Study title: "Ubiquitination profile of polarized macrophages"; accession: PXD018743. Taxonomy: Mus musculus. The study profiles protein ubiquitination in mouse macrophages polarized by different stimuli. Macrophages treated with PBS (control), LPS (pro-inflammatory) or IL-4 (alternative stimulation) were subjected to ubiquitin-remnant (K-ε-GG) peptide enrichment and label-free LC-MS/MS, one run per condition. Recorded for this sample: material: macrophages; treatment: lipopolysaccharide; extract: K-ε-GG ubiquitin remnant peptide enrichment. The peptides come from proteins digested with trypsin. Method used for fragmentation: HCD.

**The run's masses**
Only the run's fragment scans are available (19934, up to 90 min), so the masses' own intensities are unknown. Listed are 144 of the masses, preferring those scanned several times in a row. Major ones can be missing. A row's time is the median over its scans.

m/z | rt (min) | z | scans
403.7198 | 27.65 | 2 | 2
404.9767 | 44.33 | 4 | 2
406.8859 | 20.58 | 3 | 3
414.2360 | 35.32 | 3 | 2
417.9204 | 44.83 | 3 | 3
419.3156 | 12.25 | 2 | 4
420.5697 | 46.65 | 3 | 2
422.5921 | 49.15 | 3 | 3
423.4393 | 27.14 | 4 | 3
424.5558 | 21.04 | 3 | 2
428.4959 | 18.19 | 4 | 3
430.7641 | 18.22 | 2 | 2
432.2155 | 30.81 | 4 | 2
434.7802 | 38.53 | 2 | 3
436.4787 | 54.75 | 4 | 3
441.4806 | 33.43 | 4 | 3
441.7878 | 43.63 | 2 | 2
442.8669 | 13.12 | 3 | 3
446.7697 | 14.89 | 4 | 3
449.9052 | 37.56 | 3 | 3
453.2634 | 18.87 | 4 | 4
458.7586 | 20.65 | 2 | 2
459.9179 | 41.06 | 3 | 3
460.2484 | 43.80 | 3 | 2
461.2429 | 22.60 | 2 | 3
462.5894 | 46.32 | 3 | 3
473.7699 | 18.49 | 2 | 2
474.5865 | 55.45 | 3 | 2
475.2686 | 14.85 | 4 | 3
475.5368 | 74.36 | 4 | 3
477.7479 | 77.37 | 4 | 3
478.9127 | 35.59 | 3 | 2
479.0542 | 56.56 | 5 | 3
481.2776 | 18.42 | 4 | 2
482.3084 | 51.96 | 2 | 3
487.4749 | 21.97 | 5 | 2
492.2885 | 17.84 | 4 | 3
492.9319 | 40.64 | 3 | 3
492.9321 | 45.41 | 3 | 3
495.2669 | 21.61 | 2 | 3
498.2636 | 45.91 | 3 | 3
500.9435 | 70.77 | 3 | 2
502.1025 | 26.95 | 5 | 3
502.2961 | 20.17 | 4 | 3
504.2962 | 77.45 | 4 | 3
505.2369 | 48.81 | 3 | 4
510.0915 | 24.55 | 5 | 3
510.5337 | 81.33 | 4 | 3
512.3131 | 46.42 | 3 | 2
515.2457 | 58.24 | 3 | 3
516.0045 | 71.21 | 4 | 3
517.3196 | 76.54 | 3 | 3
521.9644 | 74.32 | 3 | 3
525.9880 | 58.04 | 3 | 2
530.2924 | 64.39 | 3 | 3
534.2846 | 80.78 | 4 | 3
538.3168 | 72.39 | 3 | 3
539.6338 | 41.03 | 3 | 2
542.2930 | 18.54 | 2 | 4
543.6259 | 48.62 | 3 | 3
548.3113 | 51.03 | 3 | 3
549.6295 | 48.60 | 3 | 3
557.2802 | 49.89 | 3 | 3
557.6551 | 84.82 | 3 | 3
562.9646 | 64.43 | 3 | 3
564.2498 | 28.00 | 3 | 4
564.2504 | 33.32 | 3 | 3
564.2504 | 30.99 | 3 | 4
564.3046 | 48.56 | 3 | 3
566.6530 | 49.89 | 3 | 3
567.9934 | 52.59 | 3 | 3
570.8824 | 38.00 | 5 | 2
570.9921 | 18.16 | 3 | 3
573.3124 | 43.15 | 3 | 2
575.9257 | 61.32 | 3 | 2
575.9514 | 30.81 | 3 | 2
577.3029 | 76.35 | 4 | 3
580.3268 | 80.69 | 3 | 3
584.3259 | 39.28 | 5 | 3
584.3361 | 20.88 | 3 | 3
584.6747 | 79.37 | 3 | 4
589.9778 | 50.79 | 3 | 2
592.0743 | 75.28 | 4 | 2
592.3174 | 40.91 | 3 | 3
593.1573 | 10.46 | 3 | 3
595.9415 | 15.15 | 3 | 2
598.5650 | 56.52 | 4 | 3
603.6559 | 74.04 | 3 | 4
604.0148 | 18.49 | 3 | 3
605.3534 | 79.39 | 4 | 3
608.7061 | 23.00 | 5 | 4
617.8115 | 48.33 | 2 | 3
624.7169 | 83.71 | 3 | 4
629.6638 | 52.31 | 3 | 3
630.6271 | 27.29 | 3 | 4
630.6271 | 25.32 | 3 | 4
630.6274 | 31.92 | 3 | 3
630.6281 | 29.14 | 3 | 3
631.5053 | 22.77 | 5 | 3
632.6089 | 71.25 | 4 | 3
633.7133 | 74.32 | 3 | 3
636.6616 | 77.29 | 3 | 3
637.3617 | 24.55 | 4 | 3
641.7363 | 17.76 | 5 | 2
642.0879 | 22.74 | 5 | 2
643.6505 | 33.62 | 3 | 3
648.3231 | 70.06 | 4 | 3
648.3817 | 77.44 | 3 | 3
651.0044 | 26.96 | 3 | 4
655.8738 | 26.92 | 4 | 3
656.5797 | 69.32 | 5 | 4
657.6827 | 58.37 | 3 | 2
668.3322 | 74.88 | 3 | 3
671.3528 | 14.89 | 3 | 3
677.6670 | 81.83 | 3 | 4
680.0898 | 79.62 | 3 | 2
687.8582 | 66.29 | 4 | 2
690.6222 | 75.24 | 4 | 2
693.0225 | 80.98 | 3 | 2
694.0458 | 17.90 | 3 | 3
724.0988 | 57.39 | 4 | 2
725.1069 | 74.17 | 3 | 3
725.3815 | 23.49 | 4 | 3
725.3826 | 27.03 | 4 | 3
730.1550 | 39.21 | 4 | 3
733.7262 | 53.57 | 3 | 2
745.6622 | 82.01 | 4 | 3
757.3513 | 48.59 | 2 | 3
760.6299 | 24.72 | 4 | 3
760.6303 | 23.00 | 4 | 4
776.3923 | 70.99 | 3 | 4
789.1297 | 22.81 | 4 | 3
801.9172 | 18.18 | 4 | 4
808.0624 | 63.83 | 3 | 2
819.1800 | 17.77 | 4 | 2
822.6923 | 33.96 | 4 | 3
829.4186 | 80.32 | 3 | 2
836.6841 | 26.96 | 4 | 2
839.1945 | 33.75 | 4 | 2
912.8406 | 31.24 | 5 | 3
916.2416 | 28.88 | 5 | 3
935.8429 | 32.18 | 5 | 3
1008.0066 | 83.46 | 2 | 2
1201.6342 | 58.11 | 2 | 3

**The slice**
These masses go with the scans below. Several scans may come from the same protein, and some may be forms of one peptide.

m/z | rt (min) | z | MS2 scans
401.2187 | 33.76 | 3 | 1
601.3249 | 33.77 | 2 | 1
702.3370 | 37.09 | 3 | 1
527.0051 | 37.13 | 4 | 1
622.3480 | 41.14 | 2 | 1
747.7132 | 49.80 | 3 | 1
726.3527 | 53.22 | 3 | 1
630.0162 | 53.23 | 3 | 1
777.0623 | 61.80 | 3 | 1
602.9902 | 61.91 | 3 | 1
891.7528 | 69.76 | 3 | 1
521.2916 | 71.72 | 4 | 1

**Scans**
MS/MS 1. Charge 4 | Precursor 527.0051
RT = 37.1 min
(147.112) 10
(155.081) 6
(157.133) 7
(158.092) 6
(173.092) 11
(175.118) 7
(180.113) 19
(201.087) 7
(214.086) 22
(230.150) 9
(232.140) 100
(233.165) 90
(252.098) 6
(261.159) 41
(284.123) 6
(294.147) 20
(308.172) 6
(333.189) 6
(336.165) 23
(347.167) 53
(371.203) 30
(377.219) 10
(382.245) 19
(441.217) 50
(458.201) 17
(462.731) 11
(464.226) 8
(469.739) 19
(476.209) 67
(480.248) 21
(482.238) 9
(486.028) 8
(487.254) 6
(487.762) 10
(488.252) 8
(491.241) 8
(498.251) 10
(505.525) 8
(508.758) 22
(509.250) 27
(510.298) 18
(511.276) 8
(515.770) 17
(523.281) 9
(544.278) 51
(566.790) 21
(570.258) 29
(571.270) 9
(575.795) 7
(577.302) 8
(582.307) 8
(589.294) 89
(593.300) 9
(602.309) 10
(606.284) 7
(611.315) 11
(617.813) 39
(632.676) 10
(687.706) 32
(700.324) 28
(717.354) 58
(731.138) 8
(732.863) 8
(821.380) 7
Explained peaks: 147.112 is y1 +K; 294.147 is y2 +M(+15.99); 441.217 is y3 +F; 570.258 is y4 +E; 201.087 is b2 +EA; 544.278 is b4 +TK(+114.04); 575.795 is b9++; 611.315 is b10++ +A; 732.863 is b12++ +EN; 230.150 is y2-CH4SO; 377.219 is y3-CH4SO; 577.302 is y5-CH4SO; 284.123 is b3-H2O; 566.790 is b9-H2O++; 602.309 is b10-H2O++; 173.092 is a2
Best match: EATK(+114.04)EVHIQAENAEFM(+15.99)K
Chance of being right: 99%

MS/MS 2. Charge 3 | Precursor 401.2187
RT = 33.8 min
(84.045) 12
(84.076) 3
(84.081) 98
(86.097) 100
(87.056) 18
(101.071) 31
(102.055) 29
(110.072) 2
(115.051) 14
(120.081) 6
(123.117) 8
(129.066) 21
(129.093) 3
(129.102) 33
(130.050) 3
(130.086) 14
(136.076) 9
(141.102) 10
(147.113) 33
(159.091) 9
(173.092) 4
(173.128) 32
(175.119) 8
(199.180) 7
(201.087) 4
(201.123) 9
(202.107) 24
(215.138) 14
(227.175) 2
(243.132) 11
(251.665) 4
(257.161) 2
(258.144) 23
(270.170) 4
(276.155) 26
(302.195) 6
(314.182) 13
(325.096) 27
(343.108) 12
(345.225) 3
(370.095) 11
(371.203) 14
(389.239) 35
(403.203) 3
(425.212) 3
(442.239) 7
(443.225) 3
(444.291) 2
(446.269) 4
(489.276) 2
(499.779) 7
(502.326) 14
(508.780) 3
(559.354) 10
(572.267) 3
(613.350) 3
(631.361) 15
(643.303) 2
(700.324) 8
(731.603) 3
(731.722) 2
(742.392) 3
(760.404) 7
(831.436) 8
Explained peaks: 147.113 is y1 +K; 276.155 is y2 +E; 389.239 is y3 +L; 502.326 is y4 +I; 251.665 is y4++; 631.361 is y5 +E; 760.404 is y6 +E; 129.066 is b2 +GA; 371.203 is b3 +K(+114.04); 442.239 is b4 +A; 700.324 is b6 +EE; 129.102 is y1-H2O; 130.086 is y1-NH3; 258.144 is y2-H2O; 613.350 is y5-H2O; 742.392 is y6-H2O; 425.212 is b4-NH3; 101.071 is a2; 173.092 is internal AE-CO; 199.180 is internal IL-CO; 201.087 is internal AE; 215.138 is internal EI-CO; 227.175 is internal IL; 243.132 is internal EI; 314.182 is internal AK(+114.04); 443.225 is internal K(+114.04)AE; 572.267 is internal K(+114.04)AEE; 84.045 is E-H2O immonium; 84.081 is K-NH3 immonium; 86.097 is L/I immonium; 102.055 is E immonium
Best match: GAK(+114.04)AEEILEK
Chance of being right: 99%

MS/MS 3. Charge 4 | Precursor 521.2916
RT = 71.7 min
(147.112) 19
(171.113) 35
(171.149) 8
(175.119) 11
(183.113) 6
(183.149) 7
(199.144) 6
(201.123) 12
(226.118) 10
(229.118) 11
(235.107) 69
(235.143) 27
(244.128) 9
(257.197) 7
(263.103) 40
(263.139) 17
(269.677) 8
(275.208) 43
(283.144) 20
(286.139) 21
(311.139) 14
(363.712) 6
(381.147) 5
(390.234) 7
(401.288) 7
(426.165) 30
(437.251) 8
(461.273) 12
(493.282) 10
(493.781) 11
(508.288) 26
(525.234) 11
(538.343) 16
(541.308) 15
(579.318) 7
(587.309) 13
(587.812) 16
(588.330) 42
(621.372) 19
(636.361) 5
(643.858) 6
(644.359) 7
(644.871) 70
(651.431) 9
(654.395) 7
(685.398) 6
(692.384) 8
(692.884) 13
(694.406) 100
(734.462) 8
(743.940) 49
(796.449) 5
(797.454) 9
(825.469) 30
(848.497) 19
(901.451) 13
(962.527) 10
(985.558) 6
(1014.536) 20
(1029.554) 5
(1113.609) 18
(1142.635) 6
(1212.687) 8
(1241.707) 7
Explained peaks: 147.112 is y1 +K; 275.208 is y2 +K; 390.234 is y3 +D; 461.273 is y4 +A; 962.527 is y9; 588.330 is y11++ +GR; 644.871 is y12++ +L; 694.406 is y13++ +V; 743.940 is y14++ +V; 825.469 is y15++ +Y; 171.113 is b2 +GL; 286.139 is b3 +D; 257.197 is y2-H2O; 644.359 is y6-NH3; 579.318 is y11-H2O++; 636.361 is y12-NH3++; 685.398 is y13-H2O++; 171.149 is internal VV-CO; 183.113 is internal SI-H2O; 199.144 is internal VV; 201.123 is internal SI; 229.118 is internal LD; 235.107 is internal FS; 235.143 is internal YV-CO; 244.128 is internal DK; 263.103 is internal DF; 263.139 is internal YV; 283.144 is internal FY-CO; 311.139 is internal FY; 426.165 is internal DFY; 525.234 is internal DFYV
Best match: GLDFYVVLGRPGFSIADKK
Chance of being right: 99%

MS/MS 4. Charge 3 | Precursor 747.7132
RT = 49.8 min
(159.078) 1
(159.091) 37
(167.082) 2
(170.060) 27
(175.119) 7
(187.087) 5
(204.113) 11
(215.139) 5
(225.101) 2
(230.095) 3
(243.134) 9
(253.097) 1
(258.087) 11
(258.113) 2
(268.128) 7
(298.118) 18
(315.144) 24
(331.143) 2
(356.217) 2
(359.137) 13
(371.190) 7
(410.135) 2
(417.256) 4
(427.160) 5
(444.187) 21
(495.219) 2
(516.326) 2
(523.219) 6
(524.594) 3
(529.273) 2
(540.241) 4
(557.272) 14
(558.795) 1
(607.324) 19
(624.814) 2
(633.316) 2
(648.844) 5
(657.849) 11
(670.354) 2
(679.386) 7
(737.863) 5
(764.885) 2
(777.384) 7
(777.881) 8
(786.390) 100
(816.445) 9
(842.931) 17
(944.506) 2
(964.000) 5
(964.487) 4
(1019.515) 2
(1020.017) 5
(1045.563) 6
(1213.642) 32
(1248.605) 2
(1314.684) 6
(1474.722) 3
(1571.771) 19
Explained peaks: 175.119 is y1 +R; 417.256 is y2 +K(+114.04); 516.326 is y3 +V; 679.386 is y4 +Y; 816.445 is y5 +H; 944.506 is y6 +Q; 558.795 is y8++ +AT; 1213.642 is y9 +P; 607.324 is y9++; 1314.684 is y10 +T; 657.849 is y10++; 1474.722 is y11 +C(+57.02); 737.863 is y11++; 1571.771 is y12 +P; 786.390 is y12++; 842.931 is y13++ +I; 964.000 is y15++ +EI; 315.144 is b2 +WQ; 444.187 is b3 +E; 557.272 is b4 +I; 670.354 is b5 +I; 648.844 is y10-H2O++; 777.384 is y12-H2O++; 777.881 is y12-NH3++; 1019.515 is y16-NH3++; 298.118 is b2-NH3; 427.160 is b3-NH3; 540.241 is b4-NH3; 529.273 is a4; 215.139 is internal EI-CO; 243.134 is internal EI; 356.217 is internal EII; 359.137 is internal PC(+57.02)T; 371.190 is internal QEI; 159.091 is W immonium
Best match: WQEIIPC(+57.02)TPATQHYVK(+114.04)R
Chance of being right: 99%

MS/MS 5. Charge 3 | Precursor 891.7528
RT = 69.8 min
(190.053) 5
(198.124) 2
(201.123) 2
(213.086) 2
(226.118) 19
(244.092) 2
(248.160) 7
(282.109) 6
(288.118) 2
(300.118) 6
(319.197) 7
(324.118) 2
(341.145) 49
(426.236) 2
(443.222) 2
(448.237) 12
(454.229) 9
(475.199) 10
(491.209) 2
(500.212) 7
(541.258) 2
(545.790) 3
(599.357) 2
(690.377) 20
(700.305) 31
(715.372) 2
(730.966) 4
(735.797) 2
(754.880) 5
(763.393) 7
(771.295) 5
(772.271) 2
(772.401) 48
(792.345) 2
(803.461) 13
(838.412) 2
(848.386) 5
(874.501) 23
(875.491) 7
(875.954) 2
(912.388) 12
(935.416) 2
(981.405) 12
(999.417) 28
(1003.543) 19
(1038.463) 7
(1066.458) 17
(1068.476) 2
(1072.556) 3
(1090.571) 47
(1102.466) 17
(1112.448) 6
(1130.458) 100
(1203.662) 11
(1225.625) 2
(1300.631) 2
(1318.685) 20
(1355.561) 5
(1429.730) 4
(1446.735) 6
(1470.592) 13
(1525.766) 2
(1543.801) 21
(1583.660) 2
Explained peaks: 248.160 is y2 +TK; 319.197 is y3 +A; 448.237 is y4 +E; 690.377 is y5 +K(+114.04); 803.461 is y6 +L; 874.501 is y7 +A; 1003.543 is y8 +E; 1090.571 is y9 +S; 545.790 is y9++; 1203.662 is y10 +L; 1318.685 is y11 +D; 1446.735 is y12 +Q; 1543.801 is y13 +P; 772.401 is y13++; 190.053 is b1 +(+42.01)-M(+15.99); 475.199 is b3 +ER; 700.305 is b5 +PQ; 912.388 is b7 +PD; 999.417 is b8 +S; 500.212 is b8++; 1130.458 is b9 +M; 1355.561 is b11 +PQ; 1470.592 is b12 +D; 735.797 is b12++; 1583.660 is b13 +L; 792.345 is b13++; 1072.556 is y9-H2O; 1429.730 is y12-NH3; 715.372 is y12-NH3++; 1525.766 is y13-H2O; 763.393 is y13-H2O++; 848.386 is b7-CH4SO; 935.416 is b8-CH4SO; 981.405 is b8-H2O; 491.209 is b8-H2O++; 1066.458 is b9-CH4SO; 1112.448 is b9-H2O; 1102.466 is a9; 198.124 is internal PQ-CO; 201.123 is internal LS; 213.086 is internal PD; 226.118 is internal PQ; 244.092 is internal QD; 282.109 is internal PDS-H2O; 288.118 is internal SEA; 300.118 is internal PDS; 341.145 is internal QPD; 443.222 is internal K(+114.04)EA; 454.229 is internal PQDL; 541.258 is internal PQDLS
Best match: (+42.01)-M(+15.99)ERPQPDSMPQDLSEALK(+114.04)EATK
Chance of being right: 99%

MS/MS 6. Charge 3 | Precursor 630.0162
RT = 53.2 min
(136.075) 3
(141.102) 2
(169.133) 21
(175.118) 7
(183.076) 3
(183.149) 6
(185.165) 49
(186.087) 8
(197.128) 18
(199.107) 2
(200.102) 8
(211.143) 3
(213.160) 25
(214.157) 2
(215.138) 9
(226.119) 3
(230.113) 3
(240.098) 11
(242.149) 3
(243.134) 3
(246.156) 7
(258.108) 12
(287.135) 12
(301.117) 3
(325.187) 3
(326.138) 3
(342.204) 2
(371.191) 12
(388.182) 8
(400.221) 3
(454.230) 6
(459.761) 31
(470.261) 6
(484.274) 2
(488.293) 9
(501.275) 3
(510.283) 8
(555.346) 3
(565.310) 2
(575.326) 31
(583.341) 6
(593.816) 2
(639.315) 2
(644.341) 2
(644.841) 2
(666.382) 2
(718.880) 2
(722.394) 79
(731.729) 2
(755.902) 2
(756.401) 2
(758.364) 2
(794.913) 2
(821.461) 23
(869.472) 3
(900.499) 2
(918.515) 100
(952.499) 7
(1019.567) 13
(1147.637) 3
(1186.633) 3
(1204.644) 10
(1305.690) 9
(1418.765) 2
Explained peaks: 175.118 is y1 +R; 246.156 is y2 +A; 488.293 is y3 +K(+114.04); 575.326 is y4 +S; 722.394 is y5 +F; 821.461 is y6 +V; 918.515 is y7 +P; 459.761 is y7++; 1019.567 is y8 +T; 510.283 is y8++; 1204.644 is y10 +GQ; 1305.690 is y11 +T; 1418.765 is y12 +L; 213.160 is b2 +VL; 342.204 is b3 +E; 470.261 is b4 +Q; 583.341 is b5 +L; 869.472 is b8 +TGQ; 900.499 is y7-H2O; 501.275 is y8-H2O++; 565.310 is y9-H2O++; 1186.633 is y10-H2O; 593.816 is y10-H2O++; 644.341 is y11-H2O++; 644.841 is y11-NH3++; 666.382 is b6-H2O; 185.165 is a2; 555.346 is a5; 169.133 is internal PV-CO; 186.087 is internal GQ; 197.128 is internal PV; 199.107 is internal TP; 214.157 is internal QL-CO; 215.138 is internal LT; 230.113 is internal QT; 240.098 is internal EQ-H2O; 242.149 is internal QL; 243.134 is internal LE; 258.108 is internal EQ; 287.135 is internal TGQ; 371.191 is internal LEQ; 388.182 is internal TGQT; 400.221 is internal QLTG; 484.274 is internal LEQL
Best match: VLEQLTGQTPVFSK(+114.04)AR
Chance of being right: 99%

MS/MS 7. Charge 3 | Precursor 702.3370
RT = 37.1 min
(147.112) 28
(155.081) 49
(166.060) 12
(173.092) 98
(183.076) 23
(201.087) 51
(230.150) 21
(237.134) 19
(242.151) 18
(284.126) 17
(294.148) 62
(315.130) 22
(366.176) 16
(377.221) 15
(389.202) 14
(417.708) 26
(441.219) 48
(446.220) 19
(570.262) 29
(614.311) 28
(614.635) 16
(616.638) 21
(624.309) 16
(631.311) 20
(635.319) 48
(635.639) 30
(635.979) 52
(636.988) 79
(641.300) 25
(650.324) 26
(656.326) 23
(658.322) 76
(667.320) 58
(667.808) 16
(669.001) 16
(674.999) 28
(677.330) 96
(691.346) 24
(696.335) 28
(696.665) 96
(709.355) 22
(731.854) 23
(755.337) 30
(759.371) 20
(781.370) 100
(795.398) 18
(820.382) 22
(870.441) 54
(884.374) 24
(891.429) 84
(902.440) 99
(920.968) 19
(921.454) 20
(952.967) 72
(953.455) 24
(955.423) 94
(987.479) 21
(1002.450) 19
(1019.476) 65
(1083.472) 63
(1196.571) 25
Same neutral mass as scan 1, in a different charge state and at about the same time. Recurring here: that scan's b2, y1, y2, y3 and y4.
Explained peaks: 147.112 is y1 +K; 294.148 is y2 +M(+15.99); 441.219 is y3 +F; 570.262 is y4 +E; 641.300 is y5 +A; 755.337 is y6 +N; 884.374 is y7 +E; 955.423 is y8 +A; 1083.472 is y9 +Q; 1196.571 is y10 +I; 667.320 is y11++ +H; 781.370 is y13++ +EV; 902.440 is y14++ +K(+114.04); 952.967 is y15++ +T; 201.087 is b2 +EA; 230.150 is y2-CH4SO; 377.221 is y3-CH4SO; 691.346 is y6-CH4SO; 820.382 is y7-CH4SO; 1019.476 is y9-CH4SO; 635.319 is y11-CH4SO++; 658.322 is y11-H2O++; 870.441 is y14-CH4SO++; 920.968 is y15-CH4SO++; 183.076 is b2-H2O; 284.126 is b3-H2O; 891.429 is b7-H2O; 446.220 is b7-H2O++; 759.371 is b13-H2O++; 173.092 is a2; 696.335 is precursor-H2O+++; 696.665 is precursor-NH3+++; 237.134 is internal VH; 242.151 is internal IQ; 315.130 is internal AEN; 366.176 is internal EVH
Best match: EATK(+114.04)EVHIQAENAEFM(+15.99)K
Chance of being right: 99%

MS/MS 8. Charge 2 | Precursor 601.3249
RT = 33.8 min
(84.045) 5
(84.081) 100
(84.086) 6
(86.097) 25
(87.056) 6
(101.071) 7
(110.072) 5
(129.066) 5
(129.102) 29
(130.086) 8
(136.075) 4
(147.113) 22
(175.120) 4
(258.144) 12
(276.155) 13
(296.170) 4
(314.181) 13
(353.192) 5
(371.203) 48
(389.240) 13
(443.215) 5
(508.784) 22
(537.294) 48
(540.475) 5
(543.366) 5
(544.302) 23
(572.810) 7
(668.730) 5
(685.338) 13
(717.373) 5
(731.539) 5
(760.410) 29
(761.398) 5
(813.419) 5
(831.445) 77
Same neutral mass as scan 2, in a different charge state and at about the same time. Recurring here: that scan's b2, b3, y1, y2, y3 and y6.
Explained peaks: 147.113 is y1 +K; 276.155 is y2 +E; 389.240 is y3 +L; 760.410 is y6 +EEI; 831.445 is y7 +A; 537.294 is y8++ +K(+114.04); 572.810 is y9++ +A; 129.066 is b2 +GA; 371.203 is b3 +K(+114.04); 129.102 is y1-H2O; 130.086 is y1-NH3; 258.144 is y2-H2O; 353.192 is b3-H2O; 101.071 is a2; 314.181 is internal AK(+114.04); 443.215 is internal AEEI; 84.045 is E-H2O immonium; 84.081 is K-NH3 immonium; 86.097 is L/I immonium
Best match: GAK(+114.04)AEEILEK
Chance of being right: 99%

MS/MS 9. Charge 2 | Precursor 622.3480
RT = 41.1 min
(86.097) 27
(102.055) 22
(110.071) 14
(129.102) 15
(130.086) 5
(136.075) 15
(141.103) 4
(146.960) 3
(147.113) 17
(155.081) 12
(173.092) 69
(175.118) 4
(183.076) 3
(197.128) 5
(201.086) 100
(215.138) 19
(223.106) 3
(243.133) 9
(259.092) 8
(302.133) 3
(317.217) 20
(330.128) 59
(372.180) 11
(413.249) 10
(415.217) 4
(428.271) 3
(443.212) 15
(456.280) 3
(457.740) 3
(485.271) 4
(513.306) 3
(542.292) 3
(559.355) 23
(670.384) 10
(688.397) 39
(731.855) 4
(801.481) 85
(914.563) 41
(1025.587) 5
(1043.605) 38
Explained peaks: 147.113 is y1 +K; 317.217 is y3 +GL; 559.355 is y4 +K(+114.04); 688.397 is y5 +E; 801.481 is y6 +L; 914.563 is y7 +I; 1043.605 is y8 +E; 201.086 is b2 +AE; 330.128 is b3 +E; 443.212 is b4 +I; 129.102 is y1-H2O; 130.086 is y1-NH3; 670.384 is y5-H2O; 1025.587 is y8-H2O; 513.306 is y8-H2O++; 183.076 is b2-H2O; 173.092 is a2; 302.133 is a3; 415.217 is a4; 215.138 is internal EI-CO; 243.133 is internal EI; 259.092 is internal EE; 413.249 is internal K(+114.04)GL; 485.271 is internal LEK(+114.04); 542.292 is internal LEK(+114.04)G; 86.097 is L/I immonium; 102.055 is E immonium
Best match: AEEILEK(+114.04)GLK
Chance of being right: 99%

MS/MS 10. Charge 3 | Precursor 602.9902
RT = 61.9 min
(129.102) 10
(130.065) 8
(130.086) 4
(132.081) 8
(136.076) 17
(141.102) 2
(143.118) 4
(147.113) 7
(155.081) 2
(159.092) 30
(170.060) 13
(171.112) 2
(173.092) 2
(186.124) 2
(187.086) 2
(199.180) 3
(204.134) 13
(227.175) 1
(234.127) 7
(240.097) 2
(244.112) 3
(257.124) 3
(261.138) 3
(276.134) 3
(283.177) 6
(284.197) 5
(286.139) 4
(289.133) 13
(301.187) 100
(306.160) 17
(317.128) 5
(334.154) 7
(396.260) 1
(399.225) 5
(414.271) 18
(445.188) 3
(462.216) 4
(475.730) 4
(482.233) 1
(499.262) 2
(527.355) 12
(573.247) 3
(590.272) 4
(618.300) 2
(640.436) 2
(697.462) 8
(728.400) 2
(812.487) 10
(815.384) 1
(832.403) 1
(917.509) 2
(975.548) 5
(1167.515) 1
Explained peaks: 147.113 is y1 +K; 204.134 is y2 +G; 301.187 is y3 +P; 414.271 is y4 +L; 527.355 is y5 +I; 640.436 is y6 +I; 697.462 is y7 +G; 812.487 is y8 +D; 975.548 is y9 +Y; 334.154 is b2 +WF; 462.216 is b3 +Q; 590.272 is b4 +Q; 832.403 is b5 +K(+114.04); 1167.515 is b8 +YDG; 129.102 is y1-H2O; 130.086 is y1-NH3; 186.124 is y2-H2O; 283.177 is y3-H2O; 396.260 is y4-H2O; 728.400 is y12-H2O++; 445.188 is b3-NH3; 573.247 is b4-NH3; 815.384 is b5-NH3; 306.160 is a2; 143.118 is internal GI-CO; 155.081 is internal PG; 171.112 is internal GI; 199.180 is internal II-CO; 227.175 is internal II; 257.124 is internal QQ; 276.134 is internal FQ; 284.197 is internal GII; 286.139 is internal DGI; 399.225 is internal DGII; 499.262 is internal QQK(+114.04); 136.076 is Y immonium; 159.092 is W immonium
Best match: WFQQK(+114.04)YDGIILPGK
Chance of being right: 99%

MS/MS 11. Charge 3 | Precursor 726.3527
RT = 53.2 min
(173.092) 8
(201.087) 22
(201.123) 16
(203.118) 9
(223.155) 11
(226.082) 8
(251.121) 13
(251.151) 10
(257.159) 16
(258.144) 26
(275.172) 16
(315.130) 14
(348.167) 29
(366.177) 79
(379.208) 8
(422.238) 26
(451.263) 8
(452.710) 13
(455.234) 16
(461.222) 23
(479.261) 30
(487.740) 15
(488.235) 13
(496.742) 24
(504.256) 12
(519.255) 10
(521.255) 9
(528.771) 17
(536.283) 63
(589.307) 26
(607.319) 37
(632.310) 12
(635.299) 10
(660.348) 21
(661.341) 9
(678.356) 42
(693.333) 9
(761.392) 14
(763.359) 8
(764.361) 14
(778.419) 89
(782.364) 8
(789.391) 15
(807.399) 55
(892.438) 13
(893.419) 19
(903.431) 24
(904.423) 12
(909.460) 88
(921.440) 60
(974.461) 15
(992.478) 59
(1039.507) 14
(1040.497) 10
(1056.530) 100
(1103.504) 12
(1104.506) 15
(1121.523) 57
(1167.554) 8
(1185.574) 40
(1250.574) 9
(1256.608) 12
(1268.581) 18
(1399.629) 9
Explained peaks: 275.172 is y2 +QK; 422.238 is y3 +F; 536.283 is y4 +N; 778.419 is y5 +K(+114.04); 909.460 is y6 +M; 455.234 is y6++; 1056.530 is y7 +F; 528.771 is y7++; 1185.574 is y8 +E; 1256.608 is y9 +A; 366.177 is b3 +EVH; 479.261 is b4 +I; 607.319 is b5 +Q; 678.356 is b6 +A; 807.399 is b7 +E; 921.440 is b8 +N; 461.222 is b8++; 992.478 is b9 +A; 496.742 is b9++; 1121.523 is b10 +E; 1268.581 is b11 +F; 1399.629 is b12 +M; 257.159 is y2-H2O; 258.144 is y2-NH3; 519.255 is y4-NH3; 761.392 is y5-NH3; 892.438 is y6-NH3; 1039.507 is y7-NH3; 1167.554 is y8-H2O; 348.167 is b3-H2O; 589.307 is b5-H2O; 660.348 is b6-H2O; 789.391 is b7-H2O; 903.431 is b8-H2O; 904.423 is b8-NH3; 452.710 is b8-NH3++; 974.461 is b9-H2O; 487.740 is b9-H2O++; 488.235 is b9-NH3++; 1103.504 is b10-H2O; 1250.574 is b11-H2O; 201.123 is a2; 451.263 is a4; 173.092 is internal AE-CO; 201.087 is internal AE; 223.155 is internal HI-CO; 251.151 is internal HI; 315.130 is internal AEN; 379.208 is internal HIQ; 504.256 is internal K(+114.04)NF; 521.255 is internal FMK(+114.04); 632.310 is internal K(+114.04)NFQ; 635.299 is internal FMK(+114.04)N; 1104.506 is b10-H2O isotope
Best match: EVHIQAENAEFMK(+114.04)NFQK
Chance of being right: 99%

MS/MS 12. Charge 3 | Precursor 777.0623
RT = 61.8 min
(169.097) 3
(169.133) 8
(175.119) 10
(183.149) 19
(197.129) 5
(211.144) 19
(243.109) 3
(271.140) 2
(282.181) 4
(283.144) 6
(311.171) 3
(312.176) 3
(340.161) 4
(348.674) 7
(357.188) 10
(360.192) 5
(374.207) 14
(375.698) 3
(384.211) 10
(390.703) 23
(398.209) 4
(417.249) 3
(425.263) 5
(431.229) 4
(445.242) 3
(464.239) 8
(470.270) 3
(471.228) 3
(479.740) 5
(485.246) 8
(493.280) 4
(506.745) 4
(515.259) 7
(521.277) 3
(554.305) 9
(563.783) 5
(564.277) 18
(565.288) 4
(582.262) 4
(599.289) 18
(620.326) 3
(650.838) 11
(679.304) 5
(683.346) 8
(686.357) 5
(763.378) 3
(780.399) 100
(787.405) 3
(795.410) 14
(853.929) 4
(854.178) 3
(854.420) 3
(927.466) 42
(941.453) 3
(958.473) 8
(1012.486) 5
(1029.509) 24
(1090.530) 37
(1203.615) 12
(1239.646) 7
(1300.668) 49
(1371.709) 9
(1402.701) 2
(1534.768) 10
Explained peaks: 175.119 is y1 +R; 312.176 is y2 +H; 425.263 is y3 +L; 554.305 is y4 +E; 683.346 is y5 +E; 780.399 is y6 +P; 390.703 is y6++; 927.466 is y7 +F; 464.239 is y7++; 1090.530 is y8 +Y; 1203.615 is y9 +L; 1300.668 is y10 +P; 650.838 is y10++; 1371.709 is y11 +A; 686.357 is y11++; 1534.768 is y12 +Y; 357.188 is b2 +NK(+114.04); 485.246 is b3 +Q; 599.289 is b4 +N; 348.674 is b5++ +P; 795.410 is b6 +V; 398.209 is b6++; 958.473 is b7 +Y; 479.740 is b7++; 1029.509 is b8 +A; 515.259 is b8++; 563.783 is b9++ +P; 1239.646 is b10 +L; 620.326 is b10++; 1402.701 is b11 +Y; 763.378 is y6-NH3; 340.161 is b2-NH3; 582.262 is b4-NH3; 941.453 is b7-NH3; 471.228 is b7-NH3++; 1012.486 is b8-NH3; 506.745 is b8-NH3++; 169.097 is internal AP; 169.133 is internal PV-CO; 183.149 is internal PL-CO; 197.129 is internal PV; 211.144 is internal PL; 243.109 is internal QN; 282.181 is internal APL; 311.171 is internal NPV; 360.192 is internal PVY; 374.207 is internal PLY; 431.229 is internal PVYA; 445.242 is internal YAPL; 521.277 is internal PLYF
Best match: NK(+114.04)QNPVYAPLYFPEELHR
Chance of being right: 99%

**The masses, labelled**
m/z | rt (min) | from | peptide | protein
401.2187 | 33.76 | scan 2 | GAK(+114.04)AEEILEK | Rpl11
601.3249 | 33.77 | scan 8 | GAK(+114.04)AEEILEK | Rpl11
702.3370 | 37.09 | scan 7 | EATK(+114.04)EVHIQAENAEFM(+15.99)K | Hmox1
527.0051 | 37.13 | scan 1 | EATK(+114.04)EVHIQAENAEFM(+15.99)K | Hmox1
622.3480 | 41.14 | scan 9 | AEEILEK(+114.04)GLK | Rpl11
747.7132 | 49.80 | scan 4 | WQEIIPC(+57.02)TPATQHYVK(+114.04)R | Hmox1
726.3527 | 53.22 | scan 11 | EVHIQAENAEFMK(+114.04)NFQK | Hmox1
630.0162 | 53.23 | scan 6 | VLEQLTGQTPVFSK(+114.04)AR | Rpl11
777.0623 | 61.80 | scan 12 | NK(+114.04)QNPVYAPLYFPEELHR | Hmox1
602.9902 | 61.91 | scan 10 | WFQQK(+114.04)YDGIILPGK | Rpl11
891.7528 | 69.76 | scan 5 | (+42.01)-M(+15.99)ERPQPDSMPQDLSEALK(+114.04)EATK | Hmox1
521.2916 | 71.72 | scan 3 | GLDFYVVLGRPGFSIADKK | Rpl11

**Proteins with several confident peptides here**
- Scans 1, 4, 5, 7, 11 and 12: 5 peptides of Heme oxygenase 1 (Hmox1, P14901). These scans cover residues 1-39, 68-85 and 101-117 of its 289 residues.
- Scans 2, 3, 6, 8, 9 and 10: 5 peptides of Large ribosomal subunit protein uL5 (Rpl11, Q9CXW4). These scans cover residues 39-54, 76-88, 127-145 and 165-178 of its 178 residues.